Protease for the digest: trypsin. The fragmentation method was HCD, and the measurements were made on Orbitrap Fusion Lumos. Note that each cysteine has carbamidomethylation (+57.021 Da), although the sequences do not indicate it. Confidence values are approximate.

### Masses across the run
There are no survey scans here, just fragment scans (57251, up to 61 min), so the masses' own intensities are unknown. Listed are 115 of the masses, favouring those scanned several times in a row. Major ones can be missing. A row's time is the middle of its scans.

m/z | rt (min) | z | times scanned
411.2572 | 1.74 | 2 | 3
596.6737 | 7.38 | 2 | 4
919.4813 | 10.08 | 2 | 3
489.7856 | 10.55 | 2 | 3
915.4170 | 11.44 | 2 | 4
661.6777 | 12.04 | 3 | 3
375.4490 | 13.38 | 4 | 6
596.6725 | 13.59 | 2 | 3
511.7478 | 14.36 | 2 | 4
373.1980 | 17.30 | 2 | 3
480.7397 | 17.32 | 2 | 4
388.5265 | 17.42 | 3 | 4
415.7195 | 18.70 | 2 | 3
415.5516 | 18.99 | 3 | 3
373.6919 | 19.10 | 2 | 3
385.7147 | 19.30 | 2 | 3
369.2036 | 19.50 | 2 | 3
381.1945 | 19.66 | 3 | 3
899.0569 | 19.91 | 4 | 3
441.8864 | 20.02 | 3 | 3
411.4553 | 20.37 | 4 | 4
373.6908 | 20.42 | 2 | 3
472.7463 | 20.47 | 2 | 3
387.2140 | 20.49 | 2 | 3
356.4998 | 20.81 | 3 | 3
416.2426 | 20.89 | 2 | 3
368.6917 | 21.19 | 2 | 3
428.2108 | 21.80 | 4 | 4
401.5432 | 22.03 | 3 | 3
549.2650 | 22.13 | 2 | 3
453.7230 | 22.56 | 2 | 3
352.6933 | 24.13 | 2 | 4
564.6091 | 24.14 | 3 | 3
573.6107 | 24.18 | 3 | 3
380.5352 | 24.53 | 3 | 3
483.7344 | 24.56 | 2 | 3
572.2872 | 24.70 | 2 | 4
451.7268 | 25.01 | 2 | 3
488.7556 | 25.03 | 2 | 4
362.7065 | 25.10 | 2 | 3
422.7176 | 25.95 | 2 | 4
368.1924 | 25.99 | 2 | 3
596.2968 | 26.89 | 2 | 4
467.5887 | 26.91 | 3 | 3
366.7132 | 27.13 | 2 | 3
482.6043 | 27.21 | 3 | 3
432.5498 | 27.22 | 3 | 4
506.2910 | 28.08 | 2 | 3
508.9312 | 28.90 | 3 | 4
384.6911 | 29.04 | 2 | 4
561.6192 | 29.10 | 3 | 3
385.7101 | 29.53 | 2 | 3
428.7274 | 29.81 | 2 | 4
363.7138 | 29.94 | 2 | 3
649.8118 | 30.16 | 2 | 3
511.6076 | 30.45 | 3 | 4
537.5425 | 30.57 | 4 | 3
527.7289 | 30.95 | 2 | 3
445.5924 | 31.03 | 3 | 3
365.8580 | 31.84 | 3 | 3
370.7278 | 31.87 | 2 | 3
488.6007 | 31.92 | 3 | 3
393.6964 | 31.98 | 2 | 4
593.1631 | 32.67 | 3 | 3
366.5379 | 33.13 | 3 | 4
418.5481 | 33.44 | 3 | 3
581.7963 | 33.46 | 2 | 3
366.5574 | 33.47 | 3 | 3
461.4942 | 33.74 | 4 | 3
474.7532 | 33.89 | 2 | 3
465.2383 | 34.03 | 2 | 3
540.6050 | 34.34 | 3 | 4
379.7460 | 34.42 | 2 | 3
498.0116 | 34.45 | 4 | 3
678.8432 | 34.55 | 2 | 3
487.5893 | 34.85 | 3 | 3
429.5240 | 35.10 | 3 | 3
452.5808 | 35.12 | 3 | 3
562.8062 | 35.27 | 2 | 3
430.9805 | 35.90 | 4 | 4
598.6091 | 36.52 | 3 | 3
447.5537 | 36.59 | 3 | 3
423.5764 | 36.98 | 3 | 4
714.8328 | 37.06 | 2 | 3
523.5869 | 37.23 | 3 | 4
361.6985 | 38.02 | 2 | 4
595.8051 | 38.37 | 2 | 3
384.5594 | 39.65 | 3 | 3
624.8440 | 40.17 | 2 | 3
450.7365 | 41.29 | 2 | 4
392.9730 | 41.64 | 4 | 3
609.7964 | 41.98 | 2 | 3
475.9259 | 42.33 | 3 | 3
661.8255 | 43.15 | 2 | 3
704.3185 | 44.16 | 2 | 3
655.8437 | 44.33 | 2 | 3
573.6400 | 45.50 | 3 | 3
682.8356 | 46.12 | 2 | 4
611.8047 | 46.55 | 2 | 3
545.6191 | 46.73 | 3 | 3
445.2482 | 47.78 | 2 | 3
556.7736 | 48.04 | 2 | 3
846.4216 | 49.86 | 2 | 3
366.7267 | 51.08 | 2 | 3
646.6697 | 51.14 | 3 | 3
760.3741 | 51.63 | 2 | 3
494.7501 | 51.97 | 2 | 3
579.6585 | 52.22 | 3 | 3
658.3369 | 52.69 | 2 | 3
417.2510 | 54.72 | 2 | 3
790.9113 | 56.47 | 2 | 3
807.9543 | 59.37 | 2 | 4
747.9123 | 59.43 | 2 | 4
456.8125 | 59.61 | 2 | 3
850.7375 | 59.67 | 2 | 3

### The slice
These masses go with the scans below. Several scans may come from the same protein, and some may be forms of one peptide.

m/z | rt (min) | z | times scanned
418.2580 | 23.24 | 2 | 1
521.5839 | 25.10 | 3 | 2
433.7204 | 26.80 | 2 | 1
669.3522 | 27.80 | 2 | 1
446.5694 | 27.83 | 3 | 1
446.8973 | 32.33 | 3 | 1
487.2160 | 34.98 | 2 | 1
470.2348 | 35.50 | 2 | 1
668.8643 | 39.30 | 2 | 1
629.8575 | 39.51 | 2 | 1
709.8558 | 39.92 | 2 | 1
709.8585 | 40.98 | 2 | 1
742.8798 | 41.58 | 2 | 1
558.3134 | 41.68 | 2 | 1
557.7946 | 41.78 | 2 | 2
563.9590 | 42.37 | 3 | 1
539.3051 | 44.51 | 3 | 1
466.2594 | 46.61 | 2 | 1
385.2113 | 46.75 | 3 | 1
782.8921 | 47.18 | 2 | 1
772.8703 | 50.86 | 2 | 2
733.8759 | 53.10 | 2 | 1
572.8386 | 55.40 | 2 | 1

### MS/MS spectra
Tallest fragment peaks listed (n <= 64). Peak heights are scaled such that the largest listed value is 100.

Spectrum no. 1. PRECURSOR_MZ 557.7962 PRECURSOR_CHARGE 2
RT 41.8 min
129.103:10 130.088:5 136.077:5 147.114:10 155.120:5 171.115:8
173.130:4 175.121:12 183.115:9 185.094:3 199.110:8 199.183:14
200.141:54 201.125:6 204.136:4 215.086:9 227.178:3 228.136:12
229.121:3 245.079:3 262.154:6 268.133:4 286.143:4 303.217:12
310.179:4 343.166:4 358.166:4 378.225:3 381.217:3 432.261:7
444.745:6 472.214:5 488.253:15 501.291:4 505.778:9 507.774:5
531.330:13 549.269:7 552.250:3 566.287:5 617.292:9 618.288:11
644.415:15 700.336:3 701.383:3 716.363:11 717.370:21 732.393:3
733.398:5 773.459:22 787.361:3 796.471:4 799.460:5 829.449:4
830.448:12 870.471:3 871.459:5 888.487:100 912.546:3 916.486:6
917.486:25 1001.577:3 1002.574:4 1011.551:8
Ranked matches:
1. TPSLVEPQ[+0.9840]SR [almost certain]
Peak labels: 488.253 y4+, 175.121 y1+, 716.363 y6+, 617.292 y5+, 199.110 b2+, 171.115 a2+, 262.154 y2+, 916.486 y8+, 268.133 b3-H2O+, 829.449 y7+, 286.143 b3+, 381.217 b4-H2O+

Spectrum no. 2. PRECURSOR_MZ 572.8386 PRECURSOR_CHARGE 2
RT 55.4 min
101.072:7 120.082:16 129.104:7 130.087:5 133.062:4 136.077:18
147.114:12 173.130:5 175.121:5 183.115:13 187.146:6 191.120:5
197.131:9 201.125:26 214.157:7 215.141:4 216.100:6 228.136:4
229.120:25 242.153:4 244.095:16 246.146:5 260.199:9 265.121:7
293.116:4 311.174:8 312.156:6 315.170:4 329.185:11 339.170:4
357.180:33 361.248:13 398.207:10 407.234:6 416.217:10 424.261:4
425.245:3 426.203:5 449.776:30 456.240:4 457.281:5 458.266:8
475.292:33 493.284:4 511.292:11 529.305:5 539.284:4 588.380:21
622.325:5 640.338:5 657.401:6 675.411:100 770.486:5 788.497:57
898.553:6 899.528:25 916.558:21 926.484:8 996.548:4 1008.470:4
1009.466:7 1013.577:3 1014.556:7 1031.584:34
Ranked matches:
1. LDQLSINTLK [almost certain]
Peak labels: 675.411 y6+, 788.497 y7+, 1031.584 y9+, 357.180 b3+, 475.292 y4+, 449.776 y8-H2O++, 201.125 a2+, 229.120 b2+, 899.528 y8-NH3+, 916.558 y8+, 588.380 y5+, 244.095 int DQ, 361.248 y3+, 147.114 y1+, 329.185 a3+, 416.217 int SINT, 260.199 y2+, 197.131 int TL-H2O, 458.266 y4-NH3+, 129.104 y1-H2O+, 1014.556 y9-NH3+, 214.157 int QL-CO, 101.072 Imm-Q, 216.100 int NT, 187.146 int TL-CO, 657.401 y6-H2O+, 898.553 y8-H2O+, 770.486 y7-H2O+, 130.087 y1-NH3+, 457.281 y4-H2O+, 339.170 b3-H2O+, 315.170 int SIN, 242.153 int QL, 539.284 b5-H2O+, 215.141 int TL, 228.136 int IN, 1013.577 y9-H2O+

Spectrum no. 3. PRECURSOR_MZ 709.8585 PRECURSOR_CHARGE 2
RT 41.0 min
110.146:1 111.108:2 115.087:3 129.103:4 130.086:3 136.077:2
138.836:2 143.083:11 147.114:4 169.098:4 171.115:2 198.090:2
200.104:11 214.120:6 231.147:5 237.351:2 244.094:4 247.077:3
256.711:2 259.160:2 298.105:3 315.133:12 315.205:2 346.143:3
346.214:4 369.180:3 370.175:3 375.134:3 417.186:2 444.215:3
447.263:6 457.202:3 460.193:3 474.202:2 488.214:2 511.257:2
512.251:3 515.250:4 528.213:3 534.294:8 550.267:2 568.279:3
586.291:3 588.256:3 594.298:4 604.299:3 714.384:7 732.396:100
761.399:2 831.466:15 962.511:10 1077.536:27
Ranked matches:
1. AAAQN[+0.9840]MVPTSTGAAK [almost certain]
Peak labels: 732.396 y8+, 1077.536 y11+, 831.466 y9+, 315.133 int AQN[+0.9840], 143.083 b2+, 200.104 int AQ, 962.511 y10+, 534.294 y6+, 714.384 y8-H2O+, 214.120 b3+, 447.263 y5+, 244.094 int QN[+0.9840], 346.214 y4+, 594.298 y12-H2O++, 515.250 int PTSTGA, 147.114 y1+, 129.103 y1-H2O+, 115.087 a2+, 375.134 int QN[+0.9840]M, 130.086 y1-NH3+, 457.202 b5+, 588.256 b6+, 444.215 int PTSTG, 247.077 int N[+0.9840]M

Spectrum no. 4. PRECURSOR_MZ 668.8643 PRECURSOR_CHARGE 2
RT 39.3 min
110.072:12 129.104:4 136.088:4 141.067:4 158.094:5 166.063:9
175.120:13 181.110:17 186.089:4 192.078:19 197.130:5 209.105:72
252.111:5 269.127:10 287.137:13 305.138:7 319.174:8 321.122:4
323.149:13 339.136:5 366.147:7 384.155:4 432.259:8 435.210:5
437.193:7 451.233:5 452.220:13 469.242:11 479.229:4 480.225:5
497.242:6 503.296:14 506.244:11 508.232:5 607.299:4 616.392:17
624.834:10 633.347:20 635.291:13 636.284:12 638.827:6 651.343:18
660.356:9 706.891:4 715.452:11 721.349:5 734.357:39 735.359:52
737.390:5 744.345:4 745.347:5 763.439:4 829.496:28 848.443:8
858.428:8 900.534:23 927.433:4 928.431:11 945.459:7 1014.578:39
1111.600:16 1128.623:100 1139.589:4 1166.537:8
Ranked matches:
1. AHNNANVLALGSR [almost certain]
Peak labels: 1128.623 y11+, 209.105 b2+, 1014.578 y10+, 829.496 y8+, 900.534 y9+, 633.347 y12++, 181.110 a2+, 1111.600 y11-NH3+, 503.296 y5+, 175.120 y1+, 323.149 b3+, 110.072 Imm-H, 715.452 y7+, 624.834 y12-NH3++, 660.356 prec-NH3++, 319.174 y3+, 432.259 y4+, 305.138 b3-H2O+, 437.193 b4+, 158.094 y1-NH3+, 721.349 b7+, 508.232 b5+, 252.111 int HN, 186.089 int NA

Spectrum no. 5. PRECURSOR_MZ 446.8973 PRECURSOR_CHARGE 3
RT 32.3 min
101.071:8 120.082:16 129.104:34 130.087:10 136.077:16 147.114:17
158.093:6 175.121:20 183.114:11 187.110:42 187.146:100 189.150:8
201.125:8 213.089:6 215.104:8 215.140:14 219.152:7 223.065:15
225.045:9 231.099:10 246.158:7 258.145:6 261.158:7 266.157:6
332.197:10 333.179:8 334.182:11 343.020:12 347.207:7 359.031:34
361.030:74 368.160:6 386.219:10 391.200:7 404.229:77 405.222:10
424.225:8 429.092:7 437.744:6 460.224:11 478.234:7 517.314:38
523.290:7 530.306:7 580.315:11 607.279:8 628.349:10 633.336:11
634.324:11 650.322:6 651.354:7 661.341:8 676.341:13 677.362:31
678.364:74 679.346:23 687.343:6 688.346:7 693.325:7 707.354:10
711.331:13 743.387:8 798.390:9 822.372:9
Ranked matches:
1. KDFSQ[+0.9840]SQLGTAR [more likely than not]
2. KDFSQSQ[+0.9840]LGTAR [less likely]
Peak labels (top candidate): 404.229 y4+, 517.314 y5+, 175.121 y1+, 120.082 Imm-F, 460.224 b4-H2O+, 628.349 y6-NH3+, 386.219 y4-H2O+, 822.372 b7+, 101.071 Imm-Q, 607.279 b5+, 347.207 y3+, 391.200 b3+, 478.234 b4+, 246.158 y2+, 158.093 y1-NH3+

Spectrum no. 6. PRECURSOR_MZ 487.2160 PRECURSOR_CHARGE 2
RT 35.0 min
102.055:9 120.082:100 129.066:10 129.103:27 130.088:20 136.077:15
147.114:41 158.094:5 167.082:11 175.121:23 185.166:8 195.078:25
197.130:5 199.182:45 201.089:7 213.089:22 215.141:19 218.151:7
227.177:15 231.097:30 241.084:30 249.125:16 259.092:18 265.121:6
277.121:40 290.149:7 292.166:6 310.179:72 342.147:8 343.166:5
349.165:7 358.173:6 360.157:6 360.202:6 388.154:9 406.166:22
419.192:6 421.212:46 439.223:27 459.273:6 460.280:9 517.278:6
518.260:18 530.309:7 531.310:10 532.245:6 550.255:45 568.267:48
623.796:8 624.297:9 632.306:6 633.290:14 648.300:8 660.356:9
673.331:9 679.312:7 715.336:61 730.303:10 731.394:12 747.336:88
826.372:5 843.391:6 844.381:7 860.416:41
Ranked matches:
1. EEFEEYK [almost certain]
Peak labels: 120.082 Imm-F, 310.179 y2+, 715.336 y5+, 568.267 y4+, 421.212 y3-H2O+, 550.255 y4-H2O+, 147.114 y1+, 277.121 int EF, 231.097 a2+, 241.084 b2-H2O+, 129.103 y1-H2O+, 439.223 y3+, 406.166 b3+, 130.088 y1-NH3+, 259.092 b2+, 249.125 int EF-CO, 136.077 Imm-Y, 388.154 b3-H2O+, 102.055 a1+, 844.381 y6+, 349.165 y5-H2O++, 292.166 y2-H2O+, 358.173 y5++, 826.372 y6-H2O+

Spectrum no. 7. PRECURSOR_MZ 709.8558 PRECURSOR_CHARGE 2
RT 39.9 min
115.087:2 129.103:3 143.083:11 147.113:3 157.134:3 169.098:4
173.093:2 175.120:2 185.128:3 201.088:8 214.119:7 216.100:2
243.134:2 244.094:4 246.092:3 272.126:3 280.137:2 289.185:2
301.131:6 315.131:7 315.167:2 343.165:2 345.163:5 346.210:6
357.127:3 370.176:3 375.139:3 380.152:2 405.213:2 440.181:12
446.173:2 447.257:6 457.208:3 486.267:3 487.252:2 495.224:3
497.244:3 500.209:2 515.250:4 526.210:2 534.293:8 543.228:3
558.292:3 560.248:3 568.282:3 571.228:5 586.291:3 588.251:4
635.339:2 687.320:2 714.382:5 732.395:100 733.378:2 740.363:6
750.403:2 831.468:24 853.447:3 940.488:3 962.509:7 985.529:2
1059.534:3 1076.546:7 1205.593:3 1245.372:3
The same precursor as scan 3. A modification may sit on another residue here, which would move the fragments between the two sites. Recurring here: that scan's b6+, y1+, y4+, y5+, y6+, y8+, y9+ and y10+.
Ranked matches:
1. AAAQ[+0.9840]NMVPTSTGAAK [almost certain]
Peak labels: 732.395 y8+, 831.468 y9+, 440.181 b5-NH3+, 143.083 b2+, 534.293 y6+, 201.088 int AQ[+0.9840], 315.131 int AQ[+0.9840]N, 1076.546 y11+, 962.509 y10+, 214.119 b3+, 346.210 y4+, 447.257 y5+, 571.228 b6-NH3+, 714.382 y8-H2O+, 345.163 int NMV, 588.251 b6+, 515.250 int PTSTGA, 244.094 int Q[+0.9840]N, 246.092 int NM, 375.139 int Q[+0.9840]NM, 272.126 int AAQ[+0.9840], 147.113 y1+, 129.103 y1-H2O+, 1059.534 y11-NH3+, 457.208 b5+, 1205.593 y12+, 635.339 y7+, 115.087 a2+, 446.173 int AQ[+0.9840]NM, 343.165 b4+, 173.093 int AQ[+0.9840]-CO, 687.320 b7+, 315.167 a4+, 289.185 y3+, 216.100 int Q[+0.9840]N-CO

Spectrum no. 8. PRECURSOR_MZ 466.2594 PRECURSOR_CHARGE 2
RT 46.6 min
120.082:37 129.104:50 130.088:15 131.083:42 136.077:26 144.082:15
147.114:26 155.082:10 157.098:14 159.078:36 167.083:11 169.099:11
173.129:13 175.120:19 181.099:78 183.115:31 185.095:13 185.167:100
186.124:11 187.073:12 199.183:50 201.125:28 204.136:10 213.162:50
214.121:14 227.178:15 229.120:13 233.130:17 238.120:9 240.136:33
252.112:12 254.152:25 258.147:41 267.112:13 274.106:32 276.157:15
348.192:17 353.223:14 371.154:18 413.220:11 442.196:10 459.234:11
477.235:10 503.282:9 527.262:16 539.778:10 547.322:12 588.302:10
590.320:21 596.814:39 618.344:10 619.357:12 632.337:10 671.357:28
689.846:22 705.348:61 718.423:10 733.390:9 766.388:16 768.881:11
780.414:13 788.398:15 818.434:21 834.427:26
Ranked matches:
1. LLDLENSK [highly likely]
Peak labels: 705.348 y6+, 199.183 a2+, 129.104 y1-H2O+, 147.114 y1+, 818.434 y7+, 590.320 y5+, 348.192 y3+, 130.088 y1-NH3+, 227.178 b2+, 477.235 y4+

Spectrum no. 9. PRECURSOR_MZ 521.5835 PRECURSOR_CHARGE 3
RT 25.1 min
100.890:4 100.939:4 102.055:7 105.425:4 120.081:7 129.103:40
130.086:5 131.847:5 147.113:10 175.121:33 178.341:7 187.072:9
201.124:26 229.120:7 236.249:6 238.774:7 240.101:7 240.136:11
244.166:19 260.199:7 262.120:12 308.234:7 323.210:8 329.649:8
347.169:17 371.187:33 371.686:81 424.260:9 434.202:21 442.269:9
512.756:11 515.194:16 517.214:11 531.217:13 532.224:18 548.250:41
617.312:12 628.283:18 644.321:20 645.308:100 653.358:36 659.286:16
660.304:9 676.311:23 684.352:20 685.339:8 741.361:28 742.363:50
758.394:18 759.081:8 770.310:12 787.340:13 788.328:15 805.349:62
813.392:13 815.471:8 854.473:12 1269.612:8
Ranked matches:
1. KCENIIEQNSGDR [almost certain]
Peak labels: 645.308 b5+, 805.349 y7+, 548.250 y5+, 175.121 y1+, 371.187 b6-NH3++, 741.361 b6-NH3+, 676.311 y6+, 434.202 y4+, 532.224 b4+, 758.394 b6+, 628.283 b5-NH3+, 347.169 y3+, 659.286 y6-NH3+, 515.194 b4-NH3+, 788.328 y7-NH3+, 531.217 y5-NH3+, 787.340 y7-H2O+, 617.312 a5+, 517.214 int CENI, 329.649 y6-H2O++, 102.055 Imm-E

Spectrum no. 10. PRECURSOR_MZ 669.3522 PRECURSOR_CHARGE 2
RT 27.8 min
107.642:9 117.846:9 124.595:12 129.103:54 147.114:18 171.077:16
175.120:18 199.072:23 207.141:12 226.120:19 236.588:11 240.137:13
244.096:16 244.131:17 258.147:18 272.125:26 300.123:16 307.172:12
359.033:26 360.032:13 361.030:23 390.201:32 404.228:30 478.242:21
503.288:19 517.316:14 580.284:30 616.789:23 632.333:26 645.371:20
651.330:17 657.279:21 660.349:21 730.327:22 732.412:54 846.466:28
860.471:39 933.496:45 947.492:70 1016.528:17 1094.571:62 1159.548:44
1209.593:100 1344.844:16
Ranked matches:
1. KDFSQSQLGTAR [almost certain]
Peak labels: 1209.593 y11+, 947.492 y9+, 1094.571 y10+, 732.412 y7+, 860.471 y8+, 404.228 y4+, 660.349 prec-H2O++, 478.242 b4+, 645.371 y6+, 226.120 b2-H2O+, 175.120 y1+, 244.131 b2+, 517.316 y5+

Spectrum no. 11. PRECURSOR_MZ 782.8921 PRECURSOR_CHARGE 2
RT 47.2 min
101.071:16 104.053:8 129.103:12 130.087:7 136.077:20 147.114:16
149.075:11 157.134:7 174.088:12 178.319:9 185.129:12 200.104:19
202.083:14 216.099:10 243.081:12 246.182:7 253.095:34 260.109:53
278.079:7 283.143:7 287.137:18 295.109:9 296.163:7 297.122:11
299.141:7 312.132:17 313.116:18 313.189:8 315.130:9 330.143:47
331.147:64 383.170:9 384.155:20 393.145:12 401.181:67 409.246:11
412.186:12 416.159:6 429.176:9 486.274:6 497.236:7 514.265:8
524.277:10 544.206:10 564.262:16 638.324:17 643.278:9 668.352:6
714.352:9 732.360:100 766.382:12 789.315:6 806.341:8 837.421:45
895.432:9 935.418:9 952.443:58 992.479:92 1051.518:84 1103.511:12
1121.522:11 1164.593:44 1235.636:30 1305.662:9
Ranked matches:
1. NSQAIVDAQNDYVK [almost certain]
Peak labels: 1051.518 y9+, 401.181 b4+, 952.443 y8+, 330.143 b3+, 837.421 y7+, 1164.593 y10+, 1235.636 y11+, 136.077 Imm-Y, 384.155 b4-NH3+, 200.104 int QA, 313.116 b3-NH3+, 287.137 int SQA, 312.132 b3-H2O+, 638.324 y5+, 147.114 y1+, 101.071 Imm-Q, 202.083 b2+, 766.382 y6+, 174.088 a2+, 185.129 int AI, 393.145 int NDY, 129.103 y1-H2O+, 409.246 y3+, 216.099 int SQ, 524.277 y4+, 383.170 b4-H2O+, 935.418 y8-NH3+, 315.130 int DAQ, 429.176 int DAQN, 313.189 int QAI, 514.265 b5+, 497.236 b5-NH3+, 130.087 y1-NH3+, 246.182 y2+, 157.134 int AI-CO, 486.274 a5+

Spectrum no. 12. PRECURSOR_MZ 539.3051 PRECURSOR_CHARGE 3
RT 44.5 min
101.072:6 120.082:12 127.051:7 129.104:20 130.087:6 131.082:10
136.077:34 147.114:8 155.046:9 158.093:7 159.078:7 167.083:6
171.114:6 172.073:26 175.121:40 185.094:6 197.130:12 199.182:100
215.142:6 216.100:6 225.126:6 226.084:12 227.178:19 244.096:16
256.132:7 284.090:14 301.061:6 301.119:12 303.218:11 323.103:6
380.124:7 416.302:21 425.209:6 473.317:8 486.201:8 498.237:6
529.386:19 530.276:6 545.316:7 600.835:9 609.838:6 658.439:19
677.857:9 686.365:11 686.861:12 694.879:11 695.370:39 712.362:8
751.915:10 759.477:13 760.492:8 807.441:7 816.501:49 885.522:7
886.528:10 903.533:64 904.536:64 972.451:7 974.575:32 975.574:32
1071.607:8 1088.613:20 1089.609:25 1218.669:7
Ranked matches:
1. IIGNENASGTEILKR with an M+1 precursor [almost certain]
Peak labels: 199.182 a2+, 904.536 y8+ iso1, 903.533 y8+, 816.501 y7+, 175.121 y1+, 975.574 y9+ iso1, 974.575 y9+, 172.073 int GN, 1089.609 y10+ iso1, 416.302 y3+, 1088.613 y10+, 227.178 b2+, 529.386 y4+, 658.439 y5+, 244.096 int NE, 759.477 y6+, 301.119 int GNE, 226.084 int NE-H2O, 303.218 y2+, 886.528 y8-H2O+ iso1, 131.082 int AS-CO, 712.362 b7+, 159.078 int AS, 885.522 y8-H2O+, 158.093 y1-NH3+, 171.114 int IG, 216.100 int ASG

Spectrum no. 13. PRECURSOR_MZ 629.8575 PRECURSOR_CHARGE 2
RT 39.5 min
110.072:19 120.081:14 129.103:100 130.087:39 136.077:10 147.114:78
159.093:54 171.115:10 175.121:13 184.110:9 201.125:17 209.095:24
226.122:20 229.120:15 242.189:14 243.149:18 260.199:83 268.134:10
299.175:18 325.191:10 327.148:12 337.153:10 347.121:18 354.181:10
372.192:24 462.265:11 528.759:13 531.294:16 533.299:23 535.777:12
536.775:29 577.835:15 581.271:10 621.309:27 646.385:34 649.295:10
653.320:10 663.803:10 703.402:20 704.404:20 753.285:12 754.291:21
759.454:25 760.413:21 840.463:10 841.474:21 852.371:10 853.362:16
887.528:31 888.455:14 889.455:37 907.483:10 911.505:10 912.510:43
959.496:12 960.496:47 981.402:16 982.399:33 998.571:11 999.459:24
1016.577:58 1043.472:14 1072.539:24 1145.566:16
Ranked matches:
1. NKEQILASDLK [almost certain]
Peak labels: 129.103 y1-H2O+, 260.199 y2+, 147.114 y1+, 1016.577 y9+, 130.087 y1-NH3+, 646.385 y6+, 887.528 y8+, 372.192 b3+, 533.299 y5+, 226.122 b2-NH3+, 243.149 b2+, 242.189 y2-H2O+, 998.571 y9-H2O+, 462.265 y4+, 354.181 b3-H2O+

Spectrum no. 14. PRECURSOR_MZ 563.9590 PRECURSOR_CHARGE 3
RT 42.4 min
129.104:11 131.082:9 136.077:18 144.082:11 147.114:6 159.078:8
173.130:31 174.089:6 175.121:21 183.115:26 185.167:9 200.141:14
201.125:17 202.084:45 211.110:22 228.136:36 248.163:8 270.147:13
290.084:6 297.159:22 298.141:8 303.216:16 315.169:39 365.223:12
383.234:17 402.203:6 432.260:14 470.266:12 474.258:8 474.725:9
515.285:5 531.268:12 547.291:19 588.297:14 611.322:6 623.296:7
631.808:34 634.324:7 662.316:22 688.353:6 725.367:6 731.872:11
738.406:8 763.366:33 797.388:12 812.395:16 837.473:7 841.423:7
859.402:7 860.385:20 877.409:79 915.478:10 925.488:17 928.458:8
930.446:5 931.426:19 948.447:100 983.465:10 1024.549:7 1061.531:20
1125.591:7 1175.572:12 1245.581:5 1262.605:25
Ranked matches:
1. LNSISNLANTDDEKR [almost certain]
Peak labels: 948.447 y8+, 877.409 y7+, 202.084 int NS, 315.169 b3+, 228.136 b2+, 631.808 y11++, 763.366 y6+, 173.130 int SI-CO, 183.115 int SI-H2O, 1262.605 y11+, 662.316 y5+, 297.159 b3-H2O+, 211.110 b2-NH3+, 175.121 y1+, 860.385 y7-NH3+, 1061.531 y9+, 547.291 y4+, 931.426 y8-NH3+, 201.125 int SI, 303.216 y2+, 200.141 a2+, 432.260 y3+, 588.297 y10++, 531.268 y9++, 1175.572 y10+, 731.872 y13++, 474.725 y8++, 298.141 b3-NH3+, 623.296 y11-NH3++, 859.402 y7-H2O+, 611.322 b6-H2O+, 402.203 int NSIS, 688.353 y12++, 174.089 int NS-CO, 515.285 b5+, 1245.581 y11-NH3+, 930.446 y8-H2O+

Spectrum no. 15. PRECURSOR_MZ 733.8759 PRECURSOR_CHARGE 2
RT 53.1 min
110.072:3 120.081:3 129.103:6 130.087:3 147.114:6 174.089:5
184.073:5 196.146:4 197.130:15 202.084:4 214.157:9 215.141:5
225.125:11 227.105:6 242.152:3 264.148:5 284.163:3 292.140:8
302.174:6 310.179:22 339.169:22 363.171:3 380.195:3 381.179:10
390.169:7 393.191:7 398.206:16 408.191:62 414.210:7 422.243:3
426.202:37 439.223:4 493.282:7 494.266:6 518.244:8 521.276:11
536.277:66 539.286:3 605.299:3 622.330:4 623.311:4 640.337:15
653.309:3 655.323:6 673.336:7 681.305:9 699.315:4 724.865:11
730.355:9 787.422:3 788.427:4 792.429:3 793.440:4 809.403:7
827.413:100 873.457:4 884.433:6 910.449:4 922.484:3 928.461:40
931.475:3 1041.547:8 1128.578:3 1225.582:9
Ranked matches:
1. [-17.0265]-QLNSLTPGHPEYK [almost certain]
Peak labels: 827.413 y7+, 536.277 y4+, 408.191 b4-H2O+, 928.461 y8+, 426.202 b4+, 310.179 y2+, 339.169 b3+, 398.206 a4+, 640.337 b6+, 197.130 a2+, 724.865 prec-H2O++, 521.276 y9++, 225.125 b2+, 730.355 y6+, 681.305 int PGHPEY, 518.244 int PGHPE, 1041.547 y9+, 809.403 y7-H2O+, 414.210 y7++, 390.169 int PEY, 393.191 int TPGH, 673.336 y5+, 147.114 y1+, 655.323 y5-H2O+, 302.174 int SLT, 227.105 int PE, 129.103 y1-H2O+, 184.073 int NS-H2O, 215.141 int LT, 174.089 int NS-CO, 202.084 int NS, 623.311 b6-NH3+, 910.449 y8-H2O+, 622.330 b6-H2O+, 439.223 y3+, 1128.578 y10+, 539.286 b5+, 284.163 int SLT-H2O, 931.475 b9+, 110.072 Imm-H, 130.087 y1-NH3+

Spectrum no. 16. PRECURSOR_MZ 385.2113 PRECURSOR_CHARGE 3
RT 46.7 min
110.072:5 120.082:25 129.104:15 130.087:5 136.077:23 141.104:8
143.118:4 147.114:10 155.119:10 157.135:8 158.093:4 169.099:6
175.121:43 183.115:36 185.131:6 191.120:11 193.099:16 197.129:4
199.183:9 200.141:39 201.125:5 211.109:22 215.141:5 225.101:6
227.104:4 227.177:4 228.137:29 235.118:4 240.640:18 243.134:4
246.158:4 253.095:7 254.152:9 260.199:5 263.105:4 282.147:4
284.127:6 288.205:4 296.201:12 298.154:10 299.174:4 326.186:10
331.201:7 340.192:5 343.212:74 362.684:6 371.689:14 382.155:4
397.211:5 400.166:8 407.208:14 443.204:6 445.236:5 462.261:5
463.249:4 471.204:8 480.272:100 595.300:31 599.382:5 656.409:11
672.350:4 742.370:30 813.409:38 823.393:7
Ranked matches:
1. LNIAFDHPAR [almost certain]
Peak labels: 480.272 y4+, 343.212 y3+, 175.121 y1+, 200.141 a2+, 813.409 y7+, 595.300 y5+, 742.370 y6+, 228.137 b2+, 120.082 Imm-F, 211.109 b2-NH3+, 240.640 y4++, 371.689 y6++, 407.208 y7++, 298.154 y5++, 326.186 y3-NH3+, 400.166 int FDH, 157.135 int IA-CO, 471.204 int AFDH, 141.104 int PA-CO, 253.095 int DH, 362.684 y6-H2O++, 225.101 int DH-CO, 185.131 int IA, 169.099 int PA, 110.072 Imm-H, 462.261 y4-H2O+, 397.211 b7-H2O++, 158.093 y1-NH3+, 246.158 y2+, 263.105 int FD, 463.249 y4-NH3+, 299.174 int NIA

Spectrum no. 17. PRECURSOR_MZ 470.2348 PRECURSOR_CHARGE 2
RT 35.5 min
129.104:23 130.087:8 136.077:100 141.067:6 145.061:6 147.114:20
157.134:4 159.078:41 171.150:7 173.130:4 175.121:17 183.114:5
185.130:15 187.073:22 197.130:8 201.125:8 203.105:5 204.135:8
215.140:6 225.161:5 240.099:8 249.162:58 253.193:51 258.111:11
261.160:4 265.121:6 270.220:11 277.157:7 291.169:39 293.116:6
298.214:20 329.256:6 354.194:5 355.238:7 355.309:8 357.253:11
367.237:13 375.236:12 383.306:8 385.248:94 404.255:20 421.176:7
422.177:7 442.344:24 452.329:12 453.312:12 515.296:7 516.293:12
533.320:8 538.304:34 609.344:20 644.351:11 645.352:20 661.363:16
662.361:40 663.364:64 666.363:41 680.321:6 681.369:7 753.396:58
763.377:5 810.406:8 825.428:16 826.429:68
Ranked matches:
1. DASGAYSIR [almost certain]
Peak labels: 136.077 Imm-Y, 753.396 y7+, 159.078 a2+, 666.363 y6+, 538.304 y4+, 187.073 b2+, 609.344 y5+, 175.121 y1+, 375.236 y3+

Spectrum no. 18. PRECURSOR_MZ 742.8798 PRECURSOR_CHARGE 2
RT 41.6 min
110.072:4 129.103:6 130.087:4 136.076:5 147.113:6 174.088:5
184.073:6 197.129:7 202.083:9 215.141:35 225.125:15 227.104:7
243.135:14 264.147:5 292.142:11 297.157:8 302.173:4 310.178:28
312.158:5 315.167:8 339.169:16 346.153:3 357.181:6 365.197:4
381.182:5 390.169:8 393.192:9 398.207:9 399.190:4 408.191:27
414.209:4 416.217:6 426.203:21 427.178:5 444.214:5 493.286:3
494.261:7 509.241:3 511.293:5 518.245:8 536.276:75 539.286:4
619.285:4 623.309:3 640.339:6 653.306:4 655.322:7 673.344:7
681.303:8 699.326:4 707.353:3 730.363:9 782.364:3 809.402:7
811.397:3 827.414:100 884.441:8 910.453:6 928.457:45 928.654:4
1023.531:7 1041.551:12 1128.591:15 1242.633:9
Relative to scan 15, the neutral mass is about 18.01 Da heavier. The peaks in common include that scan's y4+, y5+, y6+, y7+, y7++, y8+, y9+ and y10+. Moved by the same mass: scan 15's b2+ to 243.135, b3+ to 357.181, b4+ to 444.214.
Ranked matches:
1. Q[+0.9840]LNSLTPGHPEYK [almost certain]
Peak labels: 827.414 y7+, 536.276 y4+, 928.457 y8+, 215.141 a2+, 310.178 y2+, 426.203 b4-H2O+, 339.169 b3-H2O+, 1128.591 y10+, 225.125 b2-H2O+, 243.135 b2+, 1041.551 y9+, 292.142 int PGH, 202.083 int NS, 730.363 y6+, 393.192 int TPGH, 1242.633 y11+, 681.303 int PGHPEY, 297.157 int LNS-H2O, 315.167 int LNS, 518.245 int PGHPE, 390.169 int PEY, 227.104 int PE, 673.344 y5+, 1023.531 y9-H2O+, 655.322 y5-H2O+, 809.402 y7-H2O+, 129.103 y1-H2O+, 184.073 int NS-H2O, 357.181 b3+, 147.113 y1+, 640.339 b6-H2O+, 910.453 y8-H2O+, 416.217 a4+, 444.214 b4+, 136.076 Imm-Y, 174.088 int NS-CO, 427.178 b4-NH3+, 110.072 Imm-H, 302.173 int SLT, 539.286 b5-H2O+, 414.209 y7++, 130.087 y1-NH3+

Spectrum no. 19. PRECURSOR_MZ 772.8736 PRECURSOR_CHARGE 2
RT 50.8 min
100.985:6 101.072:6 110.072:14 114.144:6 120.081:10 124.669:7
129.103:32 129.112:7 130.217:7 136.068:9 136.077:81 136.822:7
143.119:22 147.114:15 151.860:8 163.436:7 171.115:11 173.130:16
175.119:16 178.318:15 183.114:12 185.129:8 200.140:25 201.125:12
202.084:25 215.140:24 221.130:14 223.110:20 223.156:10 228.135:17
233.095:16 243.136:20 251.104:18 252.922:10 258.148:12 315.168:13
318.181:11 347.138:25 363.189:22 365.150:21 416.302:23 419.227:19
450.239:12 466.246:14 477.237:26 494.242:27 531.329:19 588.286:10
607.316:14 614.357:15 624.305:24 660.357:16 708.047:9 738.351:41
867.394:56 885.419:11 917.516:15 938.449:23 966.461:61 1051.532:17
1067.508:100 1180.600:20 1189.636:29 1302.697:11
Ranked matches:
1. YSNLTVENFNSEK [almost certain]
Peak labels: 1067.508 y9+, 136.077 Imm-Y, 966.461 y8+, 867.394 y7+, 738.351 y6+, 129.103 y1-H2O+, 477.237 y4+, 200.140 int NL-CO, 347.138 b3-H2O+, 202.084 int SN, 624.305 y5+, 215.140 int LT, 363.189 y3+, 365.150 b3+, 1180.600 y10+, 223.110 a2+, 251.104 b2+, 228.135 int NL, 173.130 int TV-CO, 233.095 b2-H2O+, 147.114 y1+, 315.168 int SNL, 183.114 int TV-H2O, 258.148 y2-H2O+, 201.125 int TV, 120.081 Imm-F

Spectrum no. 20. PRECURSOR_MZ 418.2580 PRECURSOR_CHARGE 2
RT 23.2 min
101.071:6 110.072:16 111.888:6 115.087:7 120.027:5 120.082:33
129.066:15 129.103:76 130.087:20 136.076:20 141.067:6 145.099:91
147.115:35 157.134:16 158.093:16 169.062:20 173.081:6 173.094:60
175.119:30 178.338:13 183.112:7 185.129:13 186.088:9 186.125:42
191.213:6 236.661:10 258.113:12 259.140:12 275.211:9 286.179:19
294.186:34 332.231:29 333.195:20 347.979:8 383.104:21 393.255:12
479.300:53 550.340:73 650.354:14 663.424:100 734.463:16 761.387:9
Ranked matches:
1. TALAFGKK [almost certain]
Peak labels: 663.424 y6+, 145.099 a2+, 129.103 y1-H2O+, 550.340 y5+, 173.094 b2+, 479.300 y4+, 186.125 int GK, 147.115 y1+, 120.082 Imm-F, 332.231 y3+, 130.087 y1-NH3+, 333.195 int FGK, 286.179 b3+, 157.134 int AL-CO, 734.463 y7+, 185.129 int AL, 275.211 y2+

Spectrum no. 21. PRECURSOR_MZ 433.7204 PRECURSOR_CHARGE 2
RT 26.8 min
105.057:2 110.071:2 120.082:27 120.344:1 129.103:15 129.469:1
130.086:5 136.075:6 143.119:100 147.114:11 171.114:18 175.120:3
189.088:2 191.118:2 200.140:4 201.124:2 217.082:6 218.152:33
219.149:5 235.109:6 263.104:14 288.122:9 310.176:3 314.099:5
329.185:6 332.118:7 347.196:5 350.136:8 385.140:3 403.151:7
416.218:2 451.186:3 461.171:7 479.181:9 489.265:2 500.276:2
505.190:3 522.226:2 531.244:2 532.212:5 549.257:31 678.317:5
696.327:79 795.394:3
Ranked matches:
1. AVFDSEAK [almost certain]
Peak labels: 143.119 a2+, 696.327 y6+, 218.152 y2+, 549.257 y5+, 120.082 Imm-F, 171.114 b2+, 129.103 y1-H2O+, 263.104 int FD, 147.114 y1+, 479.181 int FDSE, 288.122 int SEA, 350.136 int FDS, 403.151 int DSEA, 217.082 int SE, 329.185 y3-H2O+, 235.109 int FD-CO, 130.086 y1-NH3+, 678.317 y6-H2O+, 347.196 y3+, 200.140 y2-H2O+, 795.394 y7+, 531.244 y5-H2O+, 416.218 y4-H2O+, 201.124 y2-NH3+, 189.088 int SE-CO

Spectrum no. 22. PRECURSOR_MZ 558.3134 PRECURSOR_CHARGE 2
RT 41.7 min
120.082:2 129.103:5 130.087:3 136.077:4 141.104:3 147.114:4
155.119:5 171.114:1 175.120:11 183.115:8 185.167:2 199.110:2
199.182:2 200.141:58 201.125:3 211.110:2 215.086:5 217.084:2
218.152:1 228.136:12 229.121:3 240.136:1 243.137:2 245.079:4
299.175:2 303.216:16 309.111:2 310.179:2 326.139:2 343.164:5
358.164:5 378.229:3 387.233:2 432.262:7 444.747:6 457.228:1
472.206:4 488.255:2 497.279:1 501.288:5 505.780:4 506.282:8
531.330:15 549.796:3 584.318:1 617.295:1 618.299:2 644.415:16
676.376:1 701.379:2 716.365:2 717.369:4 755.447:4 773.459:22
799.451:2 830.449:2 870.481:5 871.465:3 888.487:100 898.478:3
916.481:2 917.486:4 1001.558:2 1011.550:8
Ranked matches:
1. NIDELVEKR [almost certain]
Peak labels: 888.487 y7+, 200.141 a2+, 773.459 y6+, 644.415 y5+, 303.216 y2+, 531.330 y4+, 228.136 b2+, 175.120 y1+, 432.262 y3+, 444.747 y7++, 501.288 y8++, 358.164 int IDE, 343.164 b3+, 870.481 y7-H2O+, 245.079 int DE, 472.206 b4+, 755.447 y6-H2O+, 378.229 y6-H2O++, 871.465 y7-NH3+, 201.125 int ID-CO, 549.796 prec-NH3++, 229.121 int ID, 217.084 int DE-CO, 387.233 y6++, 326.139 b3-NH3+, 243.137 int EL, 211.110 b2-NH3+

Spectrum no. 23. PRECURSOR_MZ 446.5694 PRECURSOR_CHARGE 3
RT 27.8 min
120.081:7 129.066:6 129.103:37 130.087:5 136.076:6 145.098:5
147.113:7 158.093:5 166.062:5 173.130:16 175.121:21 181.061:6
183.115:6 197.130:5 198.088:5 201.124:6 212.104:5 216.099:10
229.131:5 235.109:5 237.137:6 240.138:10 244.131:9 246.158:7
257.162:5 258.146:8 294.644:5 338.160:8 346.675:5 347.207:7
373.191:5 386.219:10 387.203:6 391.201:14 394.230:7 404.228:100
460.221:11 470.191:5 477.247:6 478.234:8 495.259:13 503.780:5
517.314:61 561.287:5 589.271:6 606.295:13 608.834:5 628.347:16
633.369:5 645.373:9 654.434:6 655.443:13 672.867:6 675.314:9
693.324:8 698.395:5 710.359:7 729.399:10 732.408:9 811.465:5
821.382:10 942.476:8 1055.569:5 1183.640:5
Same neutral mass as scan 10, in a different charge state and at about the same time. Shared peaks include scan 10's b2+, b4+, y1+, y4+, y5+, y6+ and y7+.
Ranked matches:
1. KDFSQSQLGTAR [almost certain]
Peak labels: 404.228 y4+, 517.314 y5+, 175.121 y1+, 628.347 y6-NH3+, 391.201 b3+, 606.295 b5+, 460.221 b4-H2O+, 216.099 int SQ, 386.219 y4-H2O+, 821.382 b7+, 675.314 b6-H2O+, 645.373 y6+, 244.131 b2+, 732.408 y7+, 338.160 b6-H2O++, 478.234 b4+, 693.324 b6+, 347.207 y3+, 246.158 y2+, 120.081 Imm-F, 589.271 b5-NH3+, 387.203 y4-NH3+, 373.191 b3-H2O+, 158.093 y1-NH3+, 198.088 int SQ-H2O, 294.644 b5-H2O++, 229.131 y2-NH3+, 235.109 int FS

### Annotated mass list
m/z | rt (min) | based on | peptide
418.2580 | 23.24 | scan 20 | TALAFGKK
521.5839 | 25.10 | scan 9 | KCENIIEQNSGDR
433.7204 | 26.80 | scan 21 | AVFDSEAK
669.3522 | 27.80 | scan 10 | KDFSQSQLGTAR
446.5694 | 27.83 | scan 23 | KDFSQSQLGTAR
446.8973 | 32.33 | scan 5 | KDFSQ[+0.9840]SQLGTAR (site uncertain)
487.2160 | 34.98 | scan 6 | EEFEEYK
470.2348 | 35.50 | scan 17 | DASGAYSIR
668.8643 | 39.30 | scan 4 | AHNNANVLALGSR
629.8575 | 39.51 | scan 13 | NKEQILASDLK
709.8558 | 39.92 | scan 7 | AAAQ[+0.9840]NMVPTSTGAAK
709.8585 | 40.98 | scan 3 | AAAQN[+0.9840]MVPTSTGAAK
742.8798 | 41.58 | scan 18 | Q[+0.9840]LNSLTPGHPEYK
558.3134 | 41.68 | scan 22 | NIDELVEKR
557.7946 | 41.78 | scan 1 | TPSLVEPQ[+0.9840]SR
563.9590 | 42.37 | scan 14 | LNSISNLANTDDEKR
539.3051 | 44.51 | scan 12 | IIGNENASGTEILKR with an M+1 precursor
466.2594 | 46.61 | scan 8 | LLDLENSK
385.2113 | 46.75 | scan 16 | LNIAFDHPAR
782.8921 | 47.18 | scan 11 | NSQAIVDAQNDYVK
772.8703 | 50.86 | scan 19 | YSNLTVENFNSEK
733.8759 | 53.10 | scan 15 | [-17.0265]-QLNSLTPGHPEYK
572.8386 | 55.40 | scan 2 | LDQLSINTLK